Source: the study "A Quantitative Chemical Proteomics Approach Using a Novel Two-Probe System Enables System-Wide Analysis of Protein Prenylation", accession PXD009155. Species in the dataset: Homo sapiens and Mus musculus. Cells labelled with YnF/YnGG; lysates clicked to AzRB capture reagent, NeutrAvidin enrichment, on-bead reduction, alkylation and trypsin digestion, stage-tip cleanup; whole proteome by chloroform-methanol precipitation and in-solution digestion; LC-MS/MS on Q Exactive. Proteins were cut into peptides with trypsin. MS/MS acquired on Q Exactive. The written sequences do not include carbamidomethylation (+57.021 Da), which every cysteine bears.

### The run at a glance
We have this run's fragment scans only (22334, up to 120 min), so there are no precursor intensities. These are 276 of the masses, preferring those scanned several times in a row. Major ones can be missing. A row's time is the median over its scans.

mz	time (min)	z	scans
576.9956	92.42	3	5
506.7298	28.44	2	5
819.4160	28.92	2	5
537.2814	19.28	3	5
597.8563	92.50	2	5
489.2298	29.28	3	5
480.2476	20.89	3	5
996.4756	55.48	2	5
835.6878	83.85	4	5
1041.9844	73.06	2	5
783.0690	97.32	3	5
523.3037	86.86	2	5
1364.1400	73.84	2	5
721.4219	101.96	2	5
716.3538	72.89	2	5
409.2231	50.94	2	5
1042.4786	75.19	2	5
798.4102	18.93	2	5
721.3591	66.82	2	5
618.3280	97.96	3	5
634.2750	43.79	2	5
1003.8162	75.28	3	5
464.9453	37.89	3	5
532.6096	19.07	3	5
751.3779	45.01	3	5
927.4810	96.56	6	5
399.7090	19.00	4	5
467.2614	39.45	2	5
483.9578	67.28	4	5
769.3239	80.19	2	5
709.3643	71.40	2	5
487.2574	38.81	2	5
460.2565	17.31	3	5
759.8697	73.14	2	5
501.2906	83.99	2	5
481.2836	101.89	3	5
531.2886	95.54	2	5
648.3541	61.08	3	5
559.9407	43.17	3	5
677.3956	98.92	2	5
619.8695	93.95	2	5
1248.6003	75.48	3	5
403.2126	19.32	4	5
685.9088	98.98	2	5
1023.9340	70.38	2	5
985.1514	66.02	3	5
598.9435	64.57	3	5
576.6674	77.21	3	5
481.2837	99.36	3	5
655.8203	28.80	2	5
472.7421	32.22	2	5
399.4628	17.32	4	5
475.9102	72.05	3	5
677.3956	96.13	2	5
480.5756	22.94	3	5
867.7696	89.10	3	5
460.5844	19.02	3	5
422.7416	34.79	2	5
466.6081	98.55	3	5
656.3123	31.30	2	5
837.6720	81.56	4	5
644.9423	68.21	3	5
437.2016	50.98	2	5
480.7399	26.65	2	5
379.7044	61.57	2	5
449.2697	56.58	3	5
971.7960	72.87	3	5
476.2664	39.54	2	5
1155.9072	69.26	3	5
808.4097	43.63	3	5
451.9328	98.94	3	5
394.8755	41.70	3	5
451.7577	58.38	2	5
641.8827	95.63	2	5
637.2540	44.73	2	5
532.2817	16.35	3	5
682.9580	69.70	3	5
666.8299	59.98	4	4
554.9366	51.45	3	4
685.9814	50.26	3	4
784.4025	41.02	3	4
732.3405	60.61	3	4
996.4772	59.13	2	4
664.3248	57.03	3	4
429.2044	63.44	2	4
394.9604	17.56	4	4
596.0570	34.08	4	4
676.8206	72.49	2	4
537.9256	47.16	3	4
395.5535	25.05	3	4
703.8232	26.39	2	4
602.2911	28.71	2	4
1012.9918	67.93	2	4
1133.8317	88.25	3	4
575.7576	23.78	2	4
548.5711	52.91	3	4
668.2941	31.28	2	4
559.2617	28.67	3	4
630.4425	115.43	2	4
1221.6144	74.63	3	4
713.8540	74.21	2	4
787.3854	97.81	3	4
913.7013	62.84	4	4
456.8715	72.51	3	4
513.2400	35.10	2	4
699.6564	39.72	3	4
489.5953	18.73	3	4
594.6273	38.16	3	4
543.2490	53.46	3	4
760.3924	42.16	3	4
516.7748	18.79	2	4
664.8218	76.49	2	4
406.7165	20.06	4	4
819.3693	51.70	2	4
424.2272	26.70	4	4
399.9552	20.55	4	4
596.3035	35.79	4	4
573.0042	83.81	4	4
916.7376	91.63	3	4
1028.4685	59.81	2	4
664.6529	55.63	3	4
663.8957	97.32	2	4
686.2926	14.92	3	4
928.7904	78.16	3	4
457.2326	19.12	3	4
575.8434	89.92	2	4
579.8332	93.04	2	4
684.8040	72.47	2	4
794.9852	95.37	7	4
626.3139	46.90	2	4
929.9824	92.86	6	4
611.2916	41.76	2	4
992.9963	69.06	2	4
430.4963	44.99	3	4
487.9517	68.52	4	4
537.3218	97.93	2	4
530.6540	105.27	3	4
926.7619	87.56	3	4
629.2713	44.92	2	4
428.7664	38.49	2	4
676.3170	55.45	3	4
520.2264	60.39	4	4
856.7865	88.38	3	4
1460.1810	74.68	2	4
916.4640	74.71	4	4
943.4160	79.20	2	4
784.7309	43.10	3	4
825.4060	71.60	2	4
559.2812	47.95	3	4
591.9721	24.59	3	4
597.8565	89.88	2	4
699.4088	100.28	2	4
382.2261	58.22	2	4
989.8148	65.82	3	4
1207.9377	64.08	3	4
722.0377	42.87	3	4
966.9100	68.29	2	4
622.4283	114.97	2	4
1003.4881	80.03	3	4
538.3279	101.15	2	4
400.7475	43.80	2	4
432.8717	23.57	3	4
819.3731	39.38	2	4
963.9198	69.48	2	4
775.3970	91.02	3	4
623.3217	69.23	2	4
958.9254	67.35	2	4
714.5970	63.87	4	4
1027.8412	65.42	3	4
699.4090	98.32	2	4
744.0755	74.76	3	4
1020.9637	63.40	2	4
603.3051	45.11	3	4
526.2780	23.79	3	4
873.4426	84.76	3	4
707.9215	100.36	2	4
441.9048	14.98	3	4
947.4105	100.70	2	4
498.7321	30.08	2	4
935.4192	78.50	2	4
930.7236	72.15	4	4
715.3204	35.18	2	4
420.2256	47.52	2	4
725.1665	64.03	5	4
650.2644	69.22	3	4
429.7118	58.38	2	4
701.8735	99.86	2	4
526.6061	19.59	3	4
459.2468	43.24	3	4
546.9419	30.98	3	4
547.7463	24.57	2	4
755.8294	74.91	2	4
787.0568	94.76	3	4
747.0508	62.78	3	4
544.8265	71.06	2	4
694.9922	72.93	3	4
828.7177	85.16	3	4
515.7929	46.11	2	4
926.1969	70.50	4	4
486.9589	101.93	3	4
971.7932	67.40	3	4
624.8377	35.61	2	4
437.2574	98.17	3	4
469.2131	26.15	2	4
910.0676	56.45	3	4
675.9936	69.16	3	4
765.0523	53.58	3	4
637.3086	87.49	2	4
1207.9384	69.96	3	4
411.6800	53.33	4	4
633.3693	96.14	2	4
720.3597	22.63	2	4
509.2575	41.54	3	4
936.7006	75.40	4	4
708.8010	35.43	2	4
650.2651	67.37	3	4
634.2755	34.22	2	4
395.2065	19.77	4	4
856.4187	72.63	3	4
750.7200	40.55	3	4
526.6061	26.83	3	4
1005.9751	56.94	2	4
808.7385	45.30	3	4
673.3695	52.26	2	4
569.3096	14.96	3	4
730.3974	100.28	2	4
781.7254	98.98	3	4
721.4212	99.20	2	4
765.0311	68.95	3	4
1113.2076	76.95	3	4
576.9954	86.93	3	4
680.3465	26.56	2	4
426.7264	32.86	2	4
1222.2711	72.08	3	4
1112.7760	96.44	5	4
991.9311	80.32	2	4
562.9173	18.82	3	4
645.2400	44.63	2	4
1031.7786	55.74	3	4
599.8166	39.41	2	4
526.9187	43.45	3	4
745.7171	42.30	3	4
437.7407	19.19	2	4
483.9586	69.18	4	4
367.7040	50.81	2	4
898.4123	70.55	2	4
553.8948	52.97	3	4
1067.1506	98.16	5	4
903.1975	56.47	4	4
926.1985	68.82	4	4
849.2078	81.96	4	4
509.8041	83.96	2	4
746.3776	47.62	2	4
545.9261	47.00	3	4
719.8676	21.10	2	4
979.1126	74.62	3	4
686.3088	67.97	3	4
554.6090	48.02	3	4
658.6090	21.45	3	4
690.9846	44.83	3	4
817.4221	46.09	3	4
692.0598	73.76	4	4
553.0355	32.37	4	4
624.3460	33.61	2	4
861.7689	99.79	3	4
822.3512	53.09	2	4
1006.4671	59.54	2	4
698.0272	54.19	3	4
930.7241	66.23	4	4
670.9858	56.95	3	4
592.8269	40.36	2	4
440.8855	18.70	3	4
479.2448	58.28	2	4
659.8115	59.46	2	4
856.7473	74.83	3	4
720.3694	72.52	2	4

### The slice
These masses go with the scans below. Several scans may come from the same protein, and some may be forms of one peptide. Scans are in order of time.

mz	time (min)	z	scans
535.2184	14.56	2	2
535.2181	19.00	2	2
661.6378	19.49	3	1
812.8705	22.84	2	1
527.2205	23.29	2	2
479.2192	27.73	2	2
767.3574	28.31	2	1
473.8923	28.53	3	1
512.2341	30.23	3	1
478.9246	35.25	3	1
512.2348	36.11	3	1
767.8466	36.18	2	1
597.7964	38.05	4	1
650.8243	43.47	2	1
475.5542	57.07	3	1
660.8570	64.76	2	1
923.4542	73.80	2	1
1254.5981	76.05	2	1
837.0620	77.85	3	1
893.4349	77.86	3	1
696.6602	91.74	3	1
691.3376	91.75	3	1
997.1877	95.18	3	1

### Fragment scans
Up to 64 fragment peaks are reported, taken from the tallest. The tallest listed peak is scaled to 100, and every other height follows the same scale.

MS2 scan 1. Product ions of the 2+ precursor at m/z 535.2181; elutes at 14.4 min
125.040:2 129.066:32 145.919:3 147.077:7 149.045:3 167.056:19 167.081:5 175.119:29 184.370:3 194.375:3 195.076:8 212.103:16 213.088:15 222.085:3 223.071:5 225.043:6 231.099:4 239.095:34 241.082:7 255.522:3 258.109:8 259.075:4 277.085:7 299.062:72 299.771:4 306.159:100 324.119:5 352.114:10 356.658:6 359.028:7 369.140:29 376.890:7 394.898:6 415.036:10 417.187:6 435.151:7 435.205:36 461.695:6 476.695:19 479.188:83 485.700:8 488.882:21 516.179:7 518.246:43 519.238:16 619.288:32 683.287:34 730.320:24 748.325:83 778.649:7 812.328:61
Putative peptide: EQEM[Oxidation]TEMR
Confidence: 98%
Ions assigned: 306.159 -> y2 | 748.325 -> y6-CH4SO | 812.328 -> y6 | 435.205 -> y3 | 683.287 -> y5 | 619.288 -> y5-CH4SO | 175.119 -> y1 | 369.140 -> b3-H2O | 258.109 -> b2 | 516.179 -> b4-H2O | 241.082 -> b2-NH3 | 461.695 -> y7-H2O++

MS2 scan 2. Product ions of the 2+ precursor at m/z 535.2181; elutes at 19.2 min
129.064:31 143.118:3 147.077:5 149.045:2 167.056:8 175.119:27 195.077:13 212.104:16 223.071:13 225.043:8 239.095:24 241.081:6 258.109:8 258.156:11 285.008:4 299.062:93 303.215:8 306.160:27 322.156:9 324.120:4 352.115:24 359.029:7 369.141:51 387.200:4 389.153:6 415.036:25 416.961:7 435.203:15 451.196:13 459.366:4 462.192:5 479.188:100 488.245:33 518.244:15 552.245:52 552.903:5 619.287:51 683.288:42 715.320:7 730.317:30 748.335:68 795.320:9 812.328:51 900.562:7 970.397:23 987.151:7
Same precursor as scan 1, but 5 min later. A modification may sit on another residue here, which would move the fragments between the two sites. Shared peaks include scan 1's b2, y1, y5 and y6.
Putative peptide: EQEMTEM[Oxidation]R
Confidence: 98%
Ions assigned: 748.335 -> y6-CH4SO | 552.245 -> y4 | 369.141 -> b3-H2O | 812.328 -> y6 | 619.287 -> y5-CH4SO | 683.288 -> y5 | 488.245 -> y4-CH4SO | 175.119 -> y1 | 451.196 -> y3 | 258.156 -> y2-CH4SO | 322.156 -> y2 | 258.109 -> b2 | 241.081 -> b2-NH3 | 387.200 -> y3-CH4SO

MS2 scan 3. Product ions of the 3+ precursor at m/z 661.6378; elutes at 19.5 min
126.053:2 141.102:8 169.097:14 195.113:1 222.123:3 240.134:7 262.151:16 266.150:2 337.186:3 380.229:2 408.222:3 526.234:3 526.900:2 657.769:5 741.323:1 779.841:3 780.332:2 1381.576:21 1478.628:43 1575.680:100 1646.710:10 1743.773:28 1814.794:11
Putative peptide: APAPAPPPSGSTSCGDRDSR
Confidence: 90%
Ions assigned: 1575.680 -> y15 | 1478.628 -> y14 | 1743.773 -> y17 | 1381.576 -> y13 | 262.151 -> y2 | 169.097 -> b2 | 1814.794 -> y18 | 1646.710 -> y16 | 141.102 -> a2 | 240.134 -> b3 | 408.222 -> b5 | 222.123 -> b3-H2O | 337.186 -> b4 | 266.150 -> int PAP | 380.229 -> a5 | 195.113 -> int PP

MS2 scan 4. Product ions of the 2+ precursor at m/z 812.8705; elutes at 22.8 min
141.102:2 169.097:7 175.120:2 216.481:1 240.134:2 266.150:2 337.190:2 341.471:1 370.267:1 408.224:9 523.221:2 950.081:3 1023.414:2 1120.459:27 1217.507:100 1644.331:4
Relative to scan 3, the neutral mass is about 358.17 Da lighter. The peaks in common include scan 3's b2, b3, b4 and b5. Shifted by that mass: scan 3's y13 to 1023.414 (y10 here), y14 to 1120.459 (y11 here), y15 to 1217.507 (y12 here).
Putative peptide: APAPAPPPSGSTSCGDR
Confidence: 90%
Ions assigned: 1217.507 -> y12 | 1120.459 -> y11 | 408.224 -> b5 | 169.097 -> b2 | 266.150 -> int PAP | 1023.414 -> y10 | 240.134 -> b3 | 337.190 -> b4 | 141.102 -> a2 | 175.120 -> y1

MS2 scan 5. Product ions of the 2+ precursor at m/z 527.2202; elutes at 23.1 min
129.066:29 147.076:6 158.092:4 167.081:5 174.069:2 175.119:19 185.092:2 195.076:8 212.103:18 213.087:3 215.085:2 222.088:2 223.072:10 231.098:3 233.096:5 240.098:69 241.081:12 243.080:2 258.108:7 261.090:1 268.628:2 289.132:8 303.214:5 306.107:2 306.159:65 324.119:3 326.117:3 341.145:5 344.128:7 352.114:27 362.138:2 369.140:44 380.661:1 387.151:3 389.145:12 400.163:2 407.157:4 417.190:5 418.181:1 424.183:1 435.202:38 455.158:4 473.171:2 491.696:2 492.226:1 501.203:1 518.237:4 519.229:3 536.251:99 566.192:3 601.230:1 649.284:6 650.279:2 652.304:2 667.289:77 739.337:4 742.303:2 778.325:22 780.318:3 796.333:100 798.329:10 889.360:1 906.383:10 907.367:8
Relative to scan 1, this peptide measures about 16.00 Da lighter. Recurring here: scan 1's b2, y1, y2 and y3. Moved by the same mass: scan 1's y5 to 667.289, y6 to 796.333.
Putative peptide: EQEMTEMR
Confidence: 99%
Ions assigned: 796.333 -> y6 | 536.251 -> y4 | 667.289 -> y5 | 240.098 -> b2-H2O | 306.159 -> y2 | 369.140 -> b3-H2O | 435.202 -> y3 | 778.325 -> y6-H2O | 175.119 -> y1 | 241.081 -> b2-NH3 | 906.383 -> y7-H2O | 907.367 -> y7-NH3 | 289.132 -> y2-NH3 | 258.108 -> b2 | 344.128 -> int EMT-H2O | 649.284 -> y5-H2O | 233.096 -> int MT | 417.190 -> y3-H2O | 518.237 -> y4-H2O | 158.092 -> y1-NH3 | 231.098 -> int TE | 387.151 -> b3 | 213.087 -> int TE-H2O | 268.628 -> y4++ | 215.085 -> int MT-H2O | 243.080 -> int EM-H2O | 362.138 -> int EMT | 261.090 -> int EM | 601.230 -> b5-H2O

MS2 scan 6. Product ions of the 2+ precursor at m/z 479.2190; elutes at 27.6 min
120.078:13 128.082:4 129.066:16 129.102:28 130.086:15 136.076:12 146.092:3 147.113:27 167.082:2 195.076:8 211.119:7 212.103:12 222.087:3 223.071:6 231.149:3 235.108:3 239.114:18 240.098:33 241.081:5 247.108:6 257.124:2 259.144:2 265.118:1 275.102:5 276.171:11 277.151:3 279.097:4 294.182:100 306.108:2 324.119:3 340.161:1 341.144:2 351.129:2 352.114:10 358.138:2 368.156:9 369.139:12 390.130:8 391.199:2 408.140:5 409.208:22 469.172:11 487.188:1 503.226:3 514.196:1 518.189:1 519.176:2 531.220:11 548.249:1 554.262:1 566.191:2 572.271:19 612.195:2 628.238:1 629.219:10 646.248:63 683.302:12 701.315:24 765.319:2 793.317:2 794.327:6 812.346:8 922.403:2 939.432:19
Putative peptide: QQEYDFK
Confidence: 99%
Ions assigned: 294.182 -> y2 | 646.248 -> b5-H2O | 240.098 -> b2-NH3 | 129.102 -> y1-H2O | 147.113 -> y1 | 701.315 -> y5 | 409.208 -> y3 | 572.271 -> y4 | 239.114 -> b2-H2O | 130.086 -> y1-NH3 | 136.076 -> imm Y | 683.302 -> y5-H2O | 369.139 -> b3-NH3 | 531.220 -> b4-H2O | 276.171 -> y2-H2O | 368.156 -> b3-H2O | 390.130 -> int EYD-H2O | 812.346 -> y6-NH3 | 408.140 -> int EYD | 279.097 -> int YD | 793.317 -> b6-H2O | 391.199 -> y3-H2O | 257.124 -> b2 | 554.262 -> y4-H2O

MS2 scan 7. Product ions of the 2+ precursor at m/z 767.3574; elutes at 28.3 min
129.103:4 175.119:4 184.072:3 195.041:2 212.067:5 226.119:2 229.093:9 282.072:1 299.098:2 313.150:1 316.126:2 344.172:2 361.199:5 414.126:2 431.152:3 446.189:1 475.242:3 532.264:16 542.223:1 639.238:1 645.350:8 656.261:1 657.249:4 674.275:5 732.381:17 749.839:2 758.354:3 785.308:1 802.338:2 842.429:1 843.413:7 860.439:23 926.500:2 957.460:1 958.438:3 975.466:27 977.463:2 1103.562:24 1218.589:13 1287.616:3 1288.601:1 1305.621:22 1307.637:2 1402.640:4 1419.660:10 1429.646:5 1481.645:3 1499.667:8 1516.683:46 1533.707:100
Putative peptide: NNSDKDQSLGNWR
Confidence: 99%
Ions assigned: 1533.707 -> precursor | 975.466 -> y8 | 1103.562 -> y9 | 860.439 -> y7 | 1305.621 -> y11 | 732.381 -> y6 | 532.264 -> y4 | 1218.589 -> y10 | 1419.660 -> y12 | 229.093 -> b2 | 645.350 -> y5 | 843.413 -> y7-NH3 | 212.067 -> b2-NH3 | 674.275 -> b6 | 361.199 -> y2 | 175.119 -> y1 | 657.249 -> b6-NH3 | 1402.640 -> y12-NH3 | 1287.616 -> y11-H2O | 431.152 -> b4 | 758.354 -> precursor-H2O++ | 475.242 -> y3 | 958.438 -> y8-NH3 | 414.126 -> b4-NH3 | 316.126 -> b3 | 344.172 -> y2-NH3 | 802.338 -> b7 | 299.098 -> b3-NH3 | 1288.601 -> y11-NH3 | 785.308 -> b7-NH3 | 842.429 -> y7-H2O | 542.223 -> b5-NH3 | 656.261 -> b6-H2O | 446.189 -> int SDKD | 957.460 -> y8-H2O

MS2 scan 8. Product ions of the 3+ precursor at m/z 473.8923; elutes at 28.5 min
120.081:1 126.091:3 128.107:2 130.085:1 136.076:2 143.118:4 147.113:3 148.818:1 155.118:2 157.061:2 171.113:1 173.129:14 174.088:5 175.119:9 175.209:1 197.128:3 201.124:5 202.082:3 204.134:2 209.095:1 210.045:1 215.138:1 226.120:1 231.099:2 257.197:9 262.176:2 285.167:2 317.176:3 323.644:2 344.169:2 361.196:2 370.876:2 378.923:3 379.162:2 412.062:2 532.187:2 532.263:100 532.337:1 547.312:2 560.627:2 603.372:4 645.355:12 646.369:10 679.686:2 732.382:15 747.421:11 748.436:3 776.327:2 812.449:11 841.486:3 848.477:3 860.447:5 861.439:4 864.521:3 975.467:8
Compared with scan 7, this peptide measures about 114.05 Da lighter. The peaks in common include that scan's y1, y2, y4, y5, y6, y7 and y8. Moved by the same mass: scan 7's b3 to 202.082 (b2 here).
Putative peptide: NSDKDQSLGNWR
Confidence: 99%
Ions assigned: 532.263 -> y4 | 732.382 -> y6 | 173.129 -> int SL-CO | 645.355 -> y5 | 175.119 -> y1 | 975.467 -> y8 | 174.088 -> a2 | 201.124 -> int SL | 860.447 -> y7 | 143.118 -> int LG-CO | 202.082 -> b2 | 344.169 -> y2-NH3 | 379.162 -> b7-H2O++ | 361.196 -> y2 | 171.113 -> int LG

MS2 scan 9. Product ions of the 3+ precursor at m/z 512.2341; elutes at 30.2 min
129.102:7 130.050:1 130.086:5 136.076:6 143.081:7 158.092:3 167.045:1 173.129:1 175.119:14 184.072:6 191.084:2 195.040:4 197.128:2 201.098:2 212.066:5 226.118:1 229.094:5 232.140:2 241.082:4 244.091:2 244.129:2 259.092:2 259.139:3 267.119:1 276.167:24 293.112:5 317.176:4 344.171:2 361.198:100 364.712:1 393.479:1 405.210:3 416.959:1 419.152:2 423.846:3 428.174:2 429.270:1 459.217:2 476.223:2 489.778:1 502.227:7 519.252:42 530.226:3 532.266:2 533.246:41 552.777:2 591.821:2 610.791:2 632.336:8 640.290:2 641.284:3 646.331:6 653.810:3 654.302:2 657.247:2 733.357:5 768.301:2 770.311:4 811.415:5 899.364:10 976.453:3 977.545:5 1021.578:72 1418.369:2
Relative to scan 7, this peptide measures about 0.98 Da heavier. Recurring here: that scan's b2, y1 and y2. Moved by the same mass: scan 7's y3 to 476.223, y4 to 533.246, y5 to 646.331, y6 to 733.357, y8 to 976.453.
Putative peptide: NNSDKDQSLGN[Deamidated]WR
Confidence: 99%
Ions assigned: 361.198 -> y2 | 533.246 -> y4 | 175.119 -> y1 | 646.331 -> y5 | 733.357 -> y6 | 212.066 -> b2-NH3 | 229.094 -> b2 | 976.453 -> y8 | 653.810 -> y11++ | 158.092 -> y1-NH3 | 552.777 -> y9++ | 476.223 -> y3 | 201.098 -> a2 | 657.247 -> b6-NH3 | 459.217 -> int KDQS | 244.129 -> int DK | 244.091 -> int DQ | 344.171 -> y2-NH3

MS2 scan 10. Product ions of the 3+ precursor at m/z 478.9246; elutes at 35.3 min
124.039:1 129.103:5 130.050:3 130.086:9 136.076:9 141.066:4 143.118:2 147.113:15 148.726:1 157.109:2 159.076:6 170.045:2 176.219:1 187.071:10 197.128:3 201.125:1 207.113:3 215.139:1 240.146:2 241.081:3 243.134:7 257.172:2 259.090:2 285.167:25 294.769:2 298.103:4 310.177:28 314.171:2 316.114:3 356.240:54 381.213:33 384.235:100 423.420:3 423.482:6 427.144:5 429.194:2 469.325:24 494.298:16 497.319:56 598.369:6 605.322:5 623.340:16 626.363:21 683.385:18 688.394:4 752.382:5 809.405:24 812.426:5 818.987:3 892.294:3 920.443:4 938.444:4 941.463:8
Putative peptide: RQVLEGEEIAYK
Confidence: 99%
Ions assigned: 384.235 -> b3 | 497.319 -> b4 | 356.240 -> a3 | 381.213 -> y3 | 310.177 -> y2 | 285.167 -> b2 | 809.405 -> y7 | 469.325 -> a4 | 626.363 -> b5 | 683.385 -> b6 | 623.340 -> y5 | 494.298 -> y4 | 147.113 -> y1 | 187.071 -> int EG | 130.086 -> y1-NH3 | 136.076 -> imm Y | 941.463 -> b8 | 243.134 -> int LE | 159.076 -> int EG-CO | 598.369 -> a5 | 812.426 -> b7 | 129.103 -> y1-H2O | 752.382 -> y6 | 920.443 -> y8-H2O | 938.444 -> y8 | 298.103 -> int EGE-H2O | 241.081 -> int EE-H2O | 316.114 -> int EGE | 314.171 -> int EIA | 259.090 -> int EE | 257.172 -> a2 | 215.139 -> int LE-CO

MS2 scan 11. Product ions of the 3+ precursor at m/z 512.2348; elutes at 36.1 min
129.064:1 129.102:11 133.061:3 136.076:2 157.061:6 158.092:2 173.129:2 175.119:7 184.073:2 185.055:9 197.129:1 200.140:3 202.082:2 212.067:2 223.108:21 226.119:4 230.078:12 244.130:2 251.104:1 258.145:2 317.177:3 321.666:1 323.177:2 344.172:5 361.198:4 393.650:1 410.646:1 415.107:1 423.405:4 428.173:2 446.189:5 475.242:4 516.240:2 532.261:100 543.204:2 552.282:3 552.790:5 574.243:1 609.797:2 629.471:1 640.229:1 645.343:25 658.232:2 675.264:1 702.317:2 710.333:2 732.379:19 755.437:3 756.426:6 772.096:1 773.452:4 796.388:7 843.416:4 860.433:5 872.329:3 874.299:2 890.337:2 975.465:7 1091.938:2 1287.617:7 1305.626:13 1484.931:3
Against scan 7, this peptide measures about 0.98 Da heavier. Recurring here: scan 7's y2, y3, y4, y5, y6, y7, y8 and y11. Shifted by that mass: scan 7's b2 to 230.078, b6 to 675.264.
Putative peptide: N[Deamidated]NSDKDQSLGNWR
Confidence: 60%
Lower-ranked matches: NN[Deamidated]SDKDQSLGNWR (prob. 35%)
Ions assigned, taking the likeliest candidate: 532.261 -> y4 | 645.343 -> y5 | 732.379 -> y6 | 1305.626 -> y11 | 230.078 -> b2 | 175.119 -> y1 | 1287.617 -> y11-H2O | 975.465 -> y8 | 446.189 -> int SDKD | 860.433 -> y7 | 344.172 -> y2-NH3 | 361.198 -> y2 | 843.416 -> y7-NH3 | 475.242 -> y3 | 872.329 -> b8-H2O | 552.282 -> y9++ | 890.337 -> b8 | 710.333 -> y12++ | 323.177 -> y5++ | 158.092 -> y1-NH3 | 658.232 -> b6-NH3 | 543.204 -> b5-NH3 | 244.130 -> int DK | 202.082 -> a2 | 258.145 -> int SLG | 212.067 -> b2-H2O | 609.797 -> y10++ | 675.264 -> b6 | 415.107 -> b4-NH3 | 393.650 -> b7-NH3++

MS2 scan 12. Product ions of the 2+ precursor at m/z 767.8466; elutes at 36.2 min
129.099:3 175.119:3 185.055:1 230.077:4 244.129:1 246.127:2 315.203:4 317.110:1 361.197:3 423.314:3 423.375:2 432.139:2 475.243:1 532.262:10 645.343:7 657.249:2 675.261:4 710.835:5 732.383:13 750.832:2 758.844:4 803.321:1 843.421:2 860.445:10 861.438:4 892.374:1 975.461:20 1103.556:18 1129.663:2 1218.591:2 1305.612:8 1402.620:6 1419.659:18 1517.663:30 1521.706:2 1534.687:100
Compared with scan 7, this peptide measures about 0.98 Da heavier. Recurring here: scan 7's y5, y6, y7, y8, y9, y10, y11 and y12. Moved by the same mass: that scan's b2 to 230.077, b3 to 317.110, b4 to 432.139, b6 to 675.261, b7 to 803.321.
Putative peptide: N[Deamidated]NSDKDQSLGNWR
Confidence: 55%
Lower-ranked matches: NN[Deamidated]SDKDQSLGNWR (prob. 45%)
Ions assigned, taking the likeliest candidate: 1534.687 -> precursor | 975.461 -> y8 | 1419.659 -> y12 | 1103.556 -> y9 | 732.383 -> y6 | 860.445 -> y7 | 532.262 -> y4 | 1305.612 -> y11 | 645.343 -> y5 | 1402.620 -> y12-NH3 | 675.261 -> b6 | 230.077 -> b2 | 758.844 -> precursor-H2O++ | 175.119 -> y1 | 361.197 -> y2 | 657.249 -> b6-H2O | 843.421 -> y7-NH3 | 432.139 -> b4 | 1218.591 -> y10 | 475.243 -> y3 | 803.321 -> b7 | 317.110 -> b3 | 244.129 -> int DK

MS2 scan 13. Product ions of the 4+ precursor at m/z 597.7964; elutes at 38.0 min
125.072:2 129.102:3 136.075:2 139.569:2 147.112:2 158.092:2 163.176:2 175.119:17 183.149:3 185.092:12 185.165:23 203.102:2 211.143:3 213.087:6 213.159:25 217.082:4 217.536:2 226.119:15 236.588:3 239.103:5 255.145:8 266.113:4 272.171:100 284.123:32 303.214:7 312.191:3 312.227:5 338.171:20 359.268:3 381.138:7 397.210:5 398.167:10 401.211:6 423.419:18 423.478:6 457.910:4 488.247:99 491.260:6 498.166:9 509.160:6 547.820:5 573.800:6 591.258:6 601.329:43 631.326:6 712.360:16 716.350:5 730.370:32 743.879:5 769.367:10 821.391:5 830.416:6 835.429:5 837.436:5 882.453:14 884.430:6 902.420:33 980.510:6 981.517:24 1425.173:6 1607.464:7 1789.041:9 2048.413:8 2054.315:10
Putative peptide: DPALCQHKPLTPQGDELSEPR
Confidence: 99%
Ions assigned: 272.171 -> y2 | 488.247 -> y4 | 601.329 -> y5 | 902.420 -> y8 | 730.370 -> y6 | 284.123 -> b3 | 175.119 -> y1 | 712.360 -> y6-H2O | 226.119 -> int PQ | 185.092 -> a2 | 398.167 -> int PQGD | 255.145 -> y2-NH3 | 213.087 -> b2 | 631.326 -> b11++ | 401.211 -> y3 | 397.210 -> b4 | 821.391 -> b15-NH3++ | 743.879 -> b13++ | 266.113 -> b3-H2O | 217.082 -> int SE | 312.191 -> int PLT | 211.143 -> int PL | 183.149 -> int PL-CO | 158.092 -> y1-NH3

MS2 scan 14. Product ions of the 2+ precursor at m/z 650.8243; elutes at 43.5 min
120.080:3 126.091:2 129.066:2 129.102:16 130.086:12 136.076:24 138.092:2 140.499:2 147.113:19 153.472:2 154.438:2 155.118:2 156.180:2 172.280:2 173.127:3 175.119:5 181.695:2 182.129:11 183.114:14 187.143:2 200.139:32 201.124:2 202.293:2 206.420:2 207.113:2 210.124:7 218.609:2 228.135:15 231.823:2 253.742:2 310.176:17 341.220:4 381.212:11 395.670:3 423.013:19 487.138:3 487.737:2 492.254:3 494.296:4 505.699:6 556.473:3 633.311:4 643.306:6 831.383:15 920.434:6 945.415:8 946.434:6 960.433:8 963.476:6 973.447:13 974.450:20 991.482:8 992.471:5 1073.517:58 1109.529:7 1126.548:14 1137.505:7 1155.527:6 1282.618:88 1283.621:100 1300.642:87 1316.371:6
Against scan 10, the neutral mass is about 134.12 Da lighter. Shared peaks include that scan's y1, y2, y3 and y4.
Putative peptide: QVLEGEEIAYK and a sodium ion in place of a proton (+21.982 Da), position not fixed by the fragments
Confidence: 90%
Ions assigned: 1300.642 -> precursor | 1073.517 -> y9 | 200.139 -> a2 | 136.076 -> imm Y | 974.450 -> b9-NH3 | 147.113 -> y1 | 310.176 -> y2 | 129.102 -> y1-H2O | 831.383 -> y7 | 228.135 -> b2 | 973.447 -> b9-H2O | 130.086 -> y1-NH3 | 381.212 -> y3 | 960.433 -> y8 | 991.482 -> b9 | 210.124 -> b2-H2O | 1137.505 -> b10-NH3 | 920.434 -> b8 | 963.476 -> a9 | 494.296 -> y4 | 341.220 -> b3

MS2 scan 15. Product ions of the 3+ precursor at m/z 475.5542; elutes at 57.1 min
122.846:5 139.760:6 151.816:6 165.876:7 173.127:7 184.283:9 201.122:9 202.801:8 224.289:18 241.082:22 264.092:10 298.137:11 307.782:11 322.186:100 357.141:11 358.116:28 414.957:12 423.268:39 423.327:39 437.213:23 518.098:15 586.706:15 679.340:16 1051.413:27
Putative peptide: CQSLQEELDFR
Confidence: 90%
Ions assigned: 322.186 -> y2 | 358.116 -> b3-H2O | 437.213 -> y3 | 679.340 -> y5

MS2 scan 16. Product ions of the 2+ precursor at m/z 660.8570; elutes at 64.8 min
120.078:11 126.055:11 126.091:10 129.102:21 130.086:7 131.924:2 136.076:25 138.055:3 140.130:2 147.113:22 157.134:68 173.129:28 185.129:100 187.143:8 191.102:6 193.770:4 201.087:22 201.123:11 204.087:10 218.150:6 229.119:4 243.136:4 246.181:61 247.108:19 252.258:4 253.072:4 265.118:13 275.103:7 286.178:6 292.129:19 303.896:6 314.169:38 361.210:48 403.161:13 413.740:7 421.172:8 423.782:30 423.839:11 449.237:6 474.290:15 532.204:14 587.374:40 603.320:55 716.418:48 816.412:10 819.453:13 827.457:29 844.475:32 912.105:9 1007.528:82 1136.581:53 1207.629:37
Putative peptide: LAEYQELLDVK
Confidence: 99%
Ions assigned: 185.129 -> b2 | 1007.528 -> y8 | 157.134 -> a2 | 246.181 -> y2 | 1136.581 -> y9 | 361.210 -> y3 | 716.418 -> y6 | 587.374 -> y5 | 314.169 -> b3 | 1207.629 -> y10 | 844.475 -> y7 | 827.457 -> y7-NH3 | 136.076 -> imm Y | 147.113 -> y1 | 201.087 -> int AE | 129.102 -> y1-H2O | 292.129 -> int YQ | 474.290 -> y4 | 403.161 -> int EYQ-H2O | 201.123 -> int LD-CO | 421.172 -> int EYQ | 130.086 -> y1-NH3 | 413.740 -> y7-H2O++ | 286.178 -> a3 | 243.136 -> int EL | 229.119 -> int LD

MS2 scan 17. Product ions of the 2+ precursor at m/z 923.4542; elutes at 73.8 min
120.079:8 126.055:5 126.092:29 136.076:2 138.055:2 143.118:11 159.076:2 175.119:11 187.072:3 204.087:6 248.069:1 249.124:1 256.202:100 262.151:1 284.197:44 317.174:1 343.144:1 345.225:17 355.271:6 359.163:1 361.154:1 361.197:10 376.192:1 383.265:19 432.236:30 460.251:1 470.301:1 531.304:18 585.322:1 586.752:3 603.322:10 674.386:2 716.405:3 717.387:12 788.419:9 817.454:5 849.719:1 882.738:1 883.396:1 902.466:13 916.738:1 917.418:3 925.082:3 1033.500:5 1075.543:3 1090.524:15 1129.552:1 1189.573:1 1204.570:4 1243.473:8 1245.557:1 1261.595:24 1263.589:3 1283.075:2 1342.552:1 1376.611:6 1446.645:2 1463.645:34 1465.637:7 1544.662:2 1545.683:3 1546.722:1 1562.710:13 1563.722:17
Putative peptide: K[Acetyl]IVSDGNGMNAWVAWR
Confidence: 90%
Ions assigned: 256.202 -> a2 | 284.197 -> b2 | 1463.645 -> y13 | 432.236 -> y3 | 126.092 -> imm K(ac)-NH3 | 1261.595 -> y11 | 383.265 -> b3 | 531.304 -> y4 | 1563.722 -> y14 isotope | 1090.524 -> y9 | 1562.710 -> y14 | 902.466 -> y7 | 717.387 -> y5 | 175.119 -> y1 | 143.118 -> a1 | 361.197 -> y2 | 788.419 -> y6 | 1376.611 -> y12 | 355.271 -> a3 | 1033.500 -> y8 | 1204.570 -> y10 | 1545.683 -> y14-NH3 | 1446.645 -> y13-NH3 | 1129.552 -> b11 | 470.301 -> b4 | 585.322 -> b5

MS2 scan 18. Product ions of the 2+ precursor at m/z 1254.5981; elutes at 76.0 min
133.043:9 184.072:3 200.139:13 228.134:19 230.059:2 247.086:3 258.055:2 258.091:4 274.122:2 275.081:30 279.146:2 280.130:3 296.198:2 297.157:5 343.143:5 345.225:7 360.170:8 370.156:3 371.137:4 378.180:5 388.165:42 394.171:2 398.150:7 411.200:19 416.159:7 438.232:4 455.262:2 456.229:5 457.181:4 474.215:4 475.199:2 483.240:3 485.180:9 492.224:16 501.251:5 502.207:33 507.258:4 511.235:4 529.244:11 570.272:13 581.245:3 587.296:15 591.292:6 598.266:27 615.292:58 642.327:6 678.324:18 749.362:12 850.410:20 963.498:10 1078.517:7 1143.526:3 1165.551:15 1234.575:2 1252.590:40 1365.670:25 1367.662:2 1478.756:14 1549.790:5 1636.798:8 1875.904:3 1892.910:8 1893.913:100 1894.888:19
Putative peptide: NLCNIPCSALLSSDITASVNCAK
Confidence: 99%
Ions assigned: 1893.913 -> y18 | 615.292 -> b5 | 388.165 -> b3 | 1252.590 -> y12 | 502.207 -> b4 | 275.081 -> int CN | 598.266 -> b5-NH3 | 1365.670 -> y13 | 850.410 -> y8 | 228.134 -> b2 | 678.324 -> y6 | 492.224 -> y4 | 1165.551 -> y11 | 587.296 -> a5 | 1478.756 -> y14 | 200.139 -> a2 | 749.362 -> y7 | 529.244 -> int PCSAL | 963.498 -> y9 | 485.180 -> b4-NH3 | 133.043 -> imm C(cam) | 360.170 -> a3 | 416.159 -> int PCSA | 1078.517 -> y10 | 591.292 -> y5 | 642.327 -> int PCSALL | 378.180 -> y3 | 501.251 -> int LCNI | 1549.790 -> y15 | 258.091 -> int PC | 371.137 -> b3-NH3 | 474.215 -> y4-H2O | 1143.526 -> b10 | 370.156 -> b3-H2O | 1875.904 -> y18-H2O | 247.086 -> int CN-CO | 274.122 -> int LC | 1234.575 -> y12-H2O | 475.199 -> y4-NH3

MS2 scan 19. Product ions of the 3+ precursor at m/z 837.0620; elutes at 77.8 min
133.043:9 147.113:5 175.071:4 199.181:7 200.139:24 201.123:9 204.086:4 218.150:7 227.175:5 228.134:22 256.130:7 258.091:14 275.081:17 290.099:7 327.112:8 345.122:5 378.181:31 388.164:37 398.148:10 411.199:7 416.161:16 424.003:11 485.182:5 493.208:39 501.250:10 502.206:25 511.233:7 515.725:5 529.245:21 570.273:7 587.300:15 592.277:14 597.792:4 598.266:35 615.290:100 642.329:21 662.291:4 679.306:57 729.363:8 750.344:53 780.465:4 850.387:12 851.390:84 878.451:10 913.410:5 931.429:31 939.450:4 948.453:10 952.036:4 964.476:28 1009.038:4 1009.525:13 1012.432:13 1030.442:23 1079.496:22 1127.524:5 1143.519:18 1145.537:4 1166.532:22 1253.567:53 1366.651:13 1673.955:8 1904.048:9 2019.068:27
Compared with scan 18, this peptide measures about 0.98 Da heavier. Recurring here: scan 18's b2, b3, b4, b5, b10 and y3. Moved by the same mass: that scan's y4 to 493.208, y5 to 592.277, y6 to 679.306, y7 to 750.344, y8 to 851.390.
Putative peptide: NLCNIPCSALLSSDITASVN[Deamidated]CAK
Confidence: 99%
Ions assigned: 615.290 -> b5 | 851.390 -> y8 | 679.306 -> y6 | 750.344 -> y7 | 1253.567 -> y12 | 493.208 -> y4 | 388.164 -> b3 | 598.266 -> b5-NH3 | 378.181 -> y3 | 964.476 -> y9 | 502.206 -> b4 | 200.139 -> a2 | 1030.442 -> b9 | 1166.532 -> y11 | 1079.496 -> y10 | 228.134 -> b2 | 529.245 -> int PCSAL | 642.329 -> int PCSALL | 1143.519 -> b10 | 275.081 -> int CN | 416.161 -> int PCSA | 587.300 -> a5 | 592.277 -> y5 | 258.091 -> int PC | 1012.432 -> b9-H2O | 1366.651 -> y13 | 501.250 -> int LCNI | 201.123 -> y2-NH3 | 133.043 -> imm C(cam) | 327.112 -> int PCS-H2O | 199.181 -> int LL-CO | 290.099 -> int SSD | 218.150 -> y2 | 147.113 -> y1 | 345.122 -> int PCS | 227.175 -> int LL | 485.182 -> b4-NH3 | 175.071 -> int SS

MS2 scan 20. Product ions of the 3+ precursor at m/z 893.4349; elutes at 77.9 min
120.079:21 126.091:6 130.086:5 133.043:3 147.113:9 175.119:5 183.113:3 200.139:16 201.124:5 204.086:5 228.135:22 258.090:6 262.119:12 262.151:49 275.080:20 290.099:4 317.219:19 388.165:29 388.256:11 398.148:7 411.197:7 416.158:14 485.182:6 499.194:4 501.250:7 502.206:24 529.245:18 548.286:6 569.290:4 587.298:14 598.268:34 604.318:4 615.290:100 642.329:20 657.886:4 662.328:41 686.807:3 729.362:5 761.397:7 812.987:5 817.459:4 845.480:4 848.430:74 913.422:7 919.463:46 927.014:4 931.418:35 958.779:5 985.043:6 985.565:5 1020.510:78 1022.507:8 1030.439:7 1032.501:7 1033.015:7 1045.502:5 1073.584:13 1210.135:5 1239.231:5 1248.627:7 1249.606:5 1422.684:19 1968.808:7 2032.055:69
Compared with scan 18, this peptide measures about 170.10 Da heavier. Recurring here: that scan's b2, b3, b4 and b5. Moved by the same mass: that scan's y3 to 548.286 (y4 here), y4 to 662.328 (y5 here), y5 to 761.397 (y6 here), y6 to 848.430 (y7 here), y7 to 919.463 (y8 here).
Putative peptide: NLCNIPCSALLSSDITASVNCAK[Acetyl]K
Confidence: 90%
Ions assigned: 615.290 -> b5 | 1020.510 -> y9 | 848.430 -> y7 | 919.463 -> y8 | 662.328 -> y5 | 598.268 -> b5-NH3 | 388.165 -> b3 | 502.206 -> b4 | 228.135 -> b2 | 642.329 -> int PCSALL | 275.080 -> int CN | 317.219 -> y2 | 1422.684 -> y13 | 529.245 -> int PCSAL | 200.139 -> a2 | 416.158 -> int PCSA | 587.298 -> a5 | 388.256 -> y3 | 147.113 -> y1 | 1032.501 -> y19++ | 761.397 -> y6 | 1248.627 -> y11 | 501.250 -> int LCNI | 1030.439 -> b9 | 258.090 -> int PC | 548.286 -> y4 | 126.091 -> imm K(ac)-NH3 | 485.182 -> b4-NH3 | 201.124 -> int LS | 130.086 -> y1-NH3 | 290.099 -> int SSD | 133.043 -> imm C(cam) | 183.113 -> int LS-H2O

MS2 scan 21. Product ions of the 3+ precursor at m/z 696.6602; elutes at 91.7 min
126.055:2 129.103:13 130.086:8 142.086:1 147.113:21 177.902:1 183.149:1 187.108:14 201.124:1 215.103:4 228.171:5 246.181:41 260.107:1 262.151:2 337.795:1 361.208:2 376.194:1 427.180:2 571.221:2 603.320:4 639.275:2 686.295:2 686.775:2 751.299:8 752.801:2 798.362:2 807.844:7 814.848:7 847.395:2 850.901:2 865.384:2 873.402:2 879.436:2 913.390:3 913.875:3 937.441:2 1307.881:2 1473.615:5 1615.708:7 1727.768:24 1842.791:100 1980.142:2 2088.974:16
Putative peptide: DVMQQQLAEYQELLDVK with a calcium ion in place of two protons (+37.947 Da); the site is not settled
Confidence: 40%
Lower-ranked matches: another sequence or form (prob. 60%)
Ions assigned: 1842.791 -> b15 | 246.181 -> y2 | 1727.768 -> b14 | 147.113 -> y1 | 187.108 -> a2 | 129.103 -> y1-H2O | 130.086 -> y1-NH3 | 228.171 -> y2-H2O | 215.103 -> b2 | 937.441 -> y15++ | 361.208 -> y3 | 260.107 -> int MQ

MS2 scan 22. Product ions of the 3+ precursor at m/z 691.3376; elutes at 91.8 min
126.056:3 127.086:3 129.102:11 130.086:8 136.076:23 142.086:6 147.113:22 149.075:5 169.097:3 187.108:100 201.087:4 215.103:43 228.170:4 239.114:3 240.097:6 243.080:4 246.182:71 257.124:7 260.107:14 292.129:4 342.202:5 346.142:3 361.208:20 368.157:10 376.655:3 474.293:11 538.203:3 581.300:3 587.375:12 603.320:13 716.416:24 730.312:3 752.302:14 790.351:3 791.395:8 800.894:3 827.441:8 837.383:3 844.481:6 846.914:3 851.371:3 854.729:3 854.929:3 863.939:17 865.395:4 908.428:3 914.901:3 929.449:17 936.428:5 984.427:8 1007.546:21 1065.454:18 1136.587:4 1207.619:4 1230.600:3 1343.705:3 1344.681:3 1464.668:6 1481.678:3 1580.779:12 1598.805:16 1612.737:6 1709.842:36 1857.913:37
Putative peptide: not identified

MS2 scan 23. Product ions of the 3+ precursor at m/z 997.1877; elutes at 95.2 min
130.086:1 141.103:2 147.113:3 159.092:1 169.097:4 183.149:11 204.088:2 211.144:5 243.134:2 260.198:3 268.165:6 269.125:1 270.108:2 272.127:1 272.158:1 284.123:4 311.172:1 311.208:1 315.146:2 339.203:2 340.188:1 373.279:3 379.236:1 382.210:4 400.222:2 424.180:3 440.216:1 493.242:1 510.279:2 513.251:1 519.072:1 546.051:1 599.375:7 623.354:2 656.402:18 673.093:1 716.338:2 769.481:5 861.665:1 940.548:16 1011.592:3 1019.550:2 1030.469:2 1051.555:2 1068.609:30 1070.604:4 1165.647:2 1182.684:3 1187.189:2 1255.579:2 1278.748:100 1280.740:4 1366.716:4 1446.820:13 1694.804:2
Putative peptide: SALGAMGQWQLEVGDPAPLGAGNLGPELIK
Confidence: 99%
Ions assigned: 1278.748 -> y13 | 1068.609 -> y11 | 656.402 -> y6 | 940.548 -> y9 | 1446.820 -> y15 | 183.149 -> int PL-CO | 599.375 -> y5 | 268.165 -> int PLG | 211.144 -> int PL | 769.481 -> y7 | 169.097 -> int PA | 382.210 -> b5-H2O | 284.123 -> int DPA | 260.198 -> y2 | 1011.592 -> y10 | 147.113 -> y1 | 373.279 -> y3 | 141.103 -> int PA-CO | 1255.579 -> b12-NH3 | 1694.804 -> b17-NH3 | 243.134 -> int LE | 1030.469 -> b10 | 339.203 -> int APLG | 315.146 -> int QW | 400.222 -> b5 | 270.108 -> int GDP | 716.338 -> b8 | 513.251 -> b6-H2O | 159.092 -> imm W | 340.188 -> int PEL | 311.172 -> b4-H2O | 379.236 -> int PAPL | 130.086 -> y1-NH3 | 272.158 -> b3

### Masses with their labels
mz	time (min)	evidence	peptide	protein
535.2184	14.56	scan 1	EQEM[Oxidation]TEMR	LMNB2
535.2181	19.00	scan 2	EQEMTEM[Oxidation]R	LMNB2
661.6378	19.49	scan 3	APAPAPPPSGSTSCGDRDSR	SCAF1
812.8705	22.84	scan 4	APAPAPPPSGSTSCGDR	SCAF1
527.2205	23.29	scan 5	EQEMTEMR	LMNB2
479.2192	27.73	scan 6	QQEYDFK	LMNB2
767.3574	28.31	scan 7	NNSDKDQSLGNWR	LMNB2
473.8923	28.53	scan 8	NSDKDQSLGNWR	LMNB2
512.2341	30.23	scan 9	NNSDKDQSLGN[Deamidated]WR	LMNB2
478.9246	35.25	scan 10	RQVLEGEEIAYK	LMNB2
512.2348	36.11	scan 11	N[Deamidated]NSDKDQSLGNWR (site uncertain)	LMNB2
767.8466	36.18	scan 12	N[Deamidated]NSDKDQSLGNWR (site uncertain)	LMNB2
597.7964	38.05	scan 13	DPALCQHKPLTPQGDELSEPR	USP32
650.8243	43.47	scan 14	QVLEGEEIAYK with a sodium ion in place of a proton (+21.982 Da); the site is not settled	LMNB2
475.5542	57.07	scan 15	CQSLQEELDFR	LMNB2
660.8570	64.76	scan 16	LAEYQELLDVK	LMNB2
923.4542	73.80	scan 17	K[Acetyl]IVSDGNGMNAWVAWR	LYZ of Gallus gallus, a contaminant
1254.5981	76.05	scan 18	NLCNIPCSALLSSDITASVNCAK	LYZ of Gallus gallus, a contaminant
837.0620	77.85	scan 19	NLCNIPCSALLSSDITASVN[Deamidated]CAK	LYZ of Gallus gallus, a contaminant
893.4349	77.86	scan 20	NLCNIPCSALLSSDITASVNCAK[Acetyl]K	LYZ of Gallus gallus, a contaminant
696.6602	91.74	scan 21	DVMQQQLAEYQELLDVK plus a calcium ion in place of two protons (+37.947 Da), site not determined (only a guess)	LMNB2, if the peptide is right
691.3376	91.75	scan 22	not assigned	-
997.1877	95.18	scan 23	SALGAMGQWQLEVGDPAPLGAGNLGPELIK	DPCD

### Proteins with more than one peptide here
- Scans 1, 2, 5, 6, 7, 8, 9, 10, 11, 12, 14, 15 and 16: 8 peptides of Lamin-B2 (LMNB2, Q03252). These scans cover residues 212-222, 249-255, 357-364, 371-381, 490-502 and 505-516 of its 620 residues. Scan 21 may belong here too.
- Scans 3 and 4: 2 peptides of Splicing factor, arginine/serine-rich 19 (SCAF1, Q9H7N4). These scans cover residues 662-681 of its 1312 residues.
- Scans 17, 18, 19 and 20: 3 peptides of Lysozyme C (LYZ, P00698, Gallus gallus), a common contaminant. These scans cover residues 92-130 of its 147 residues.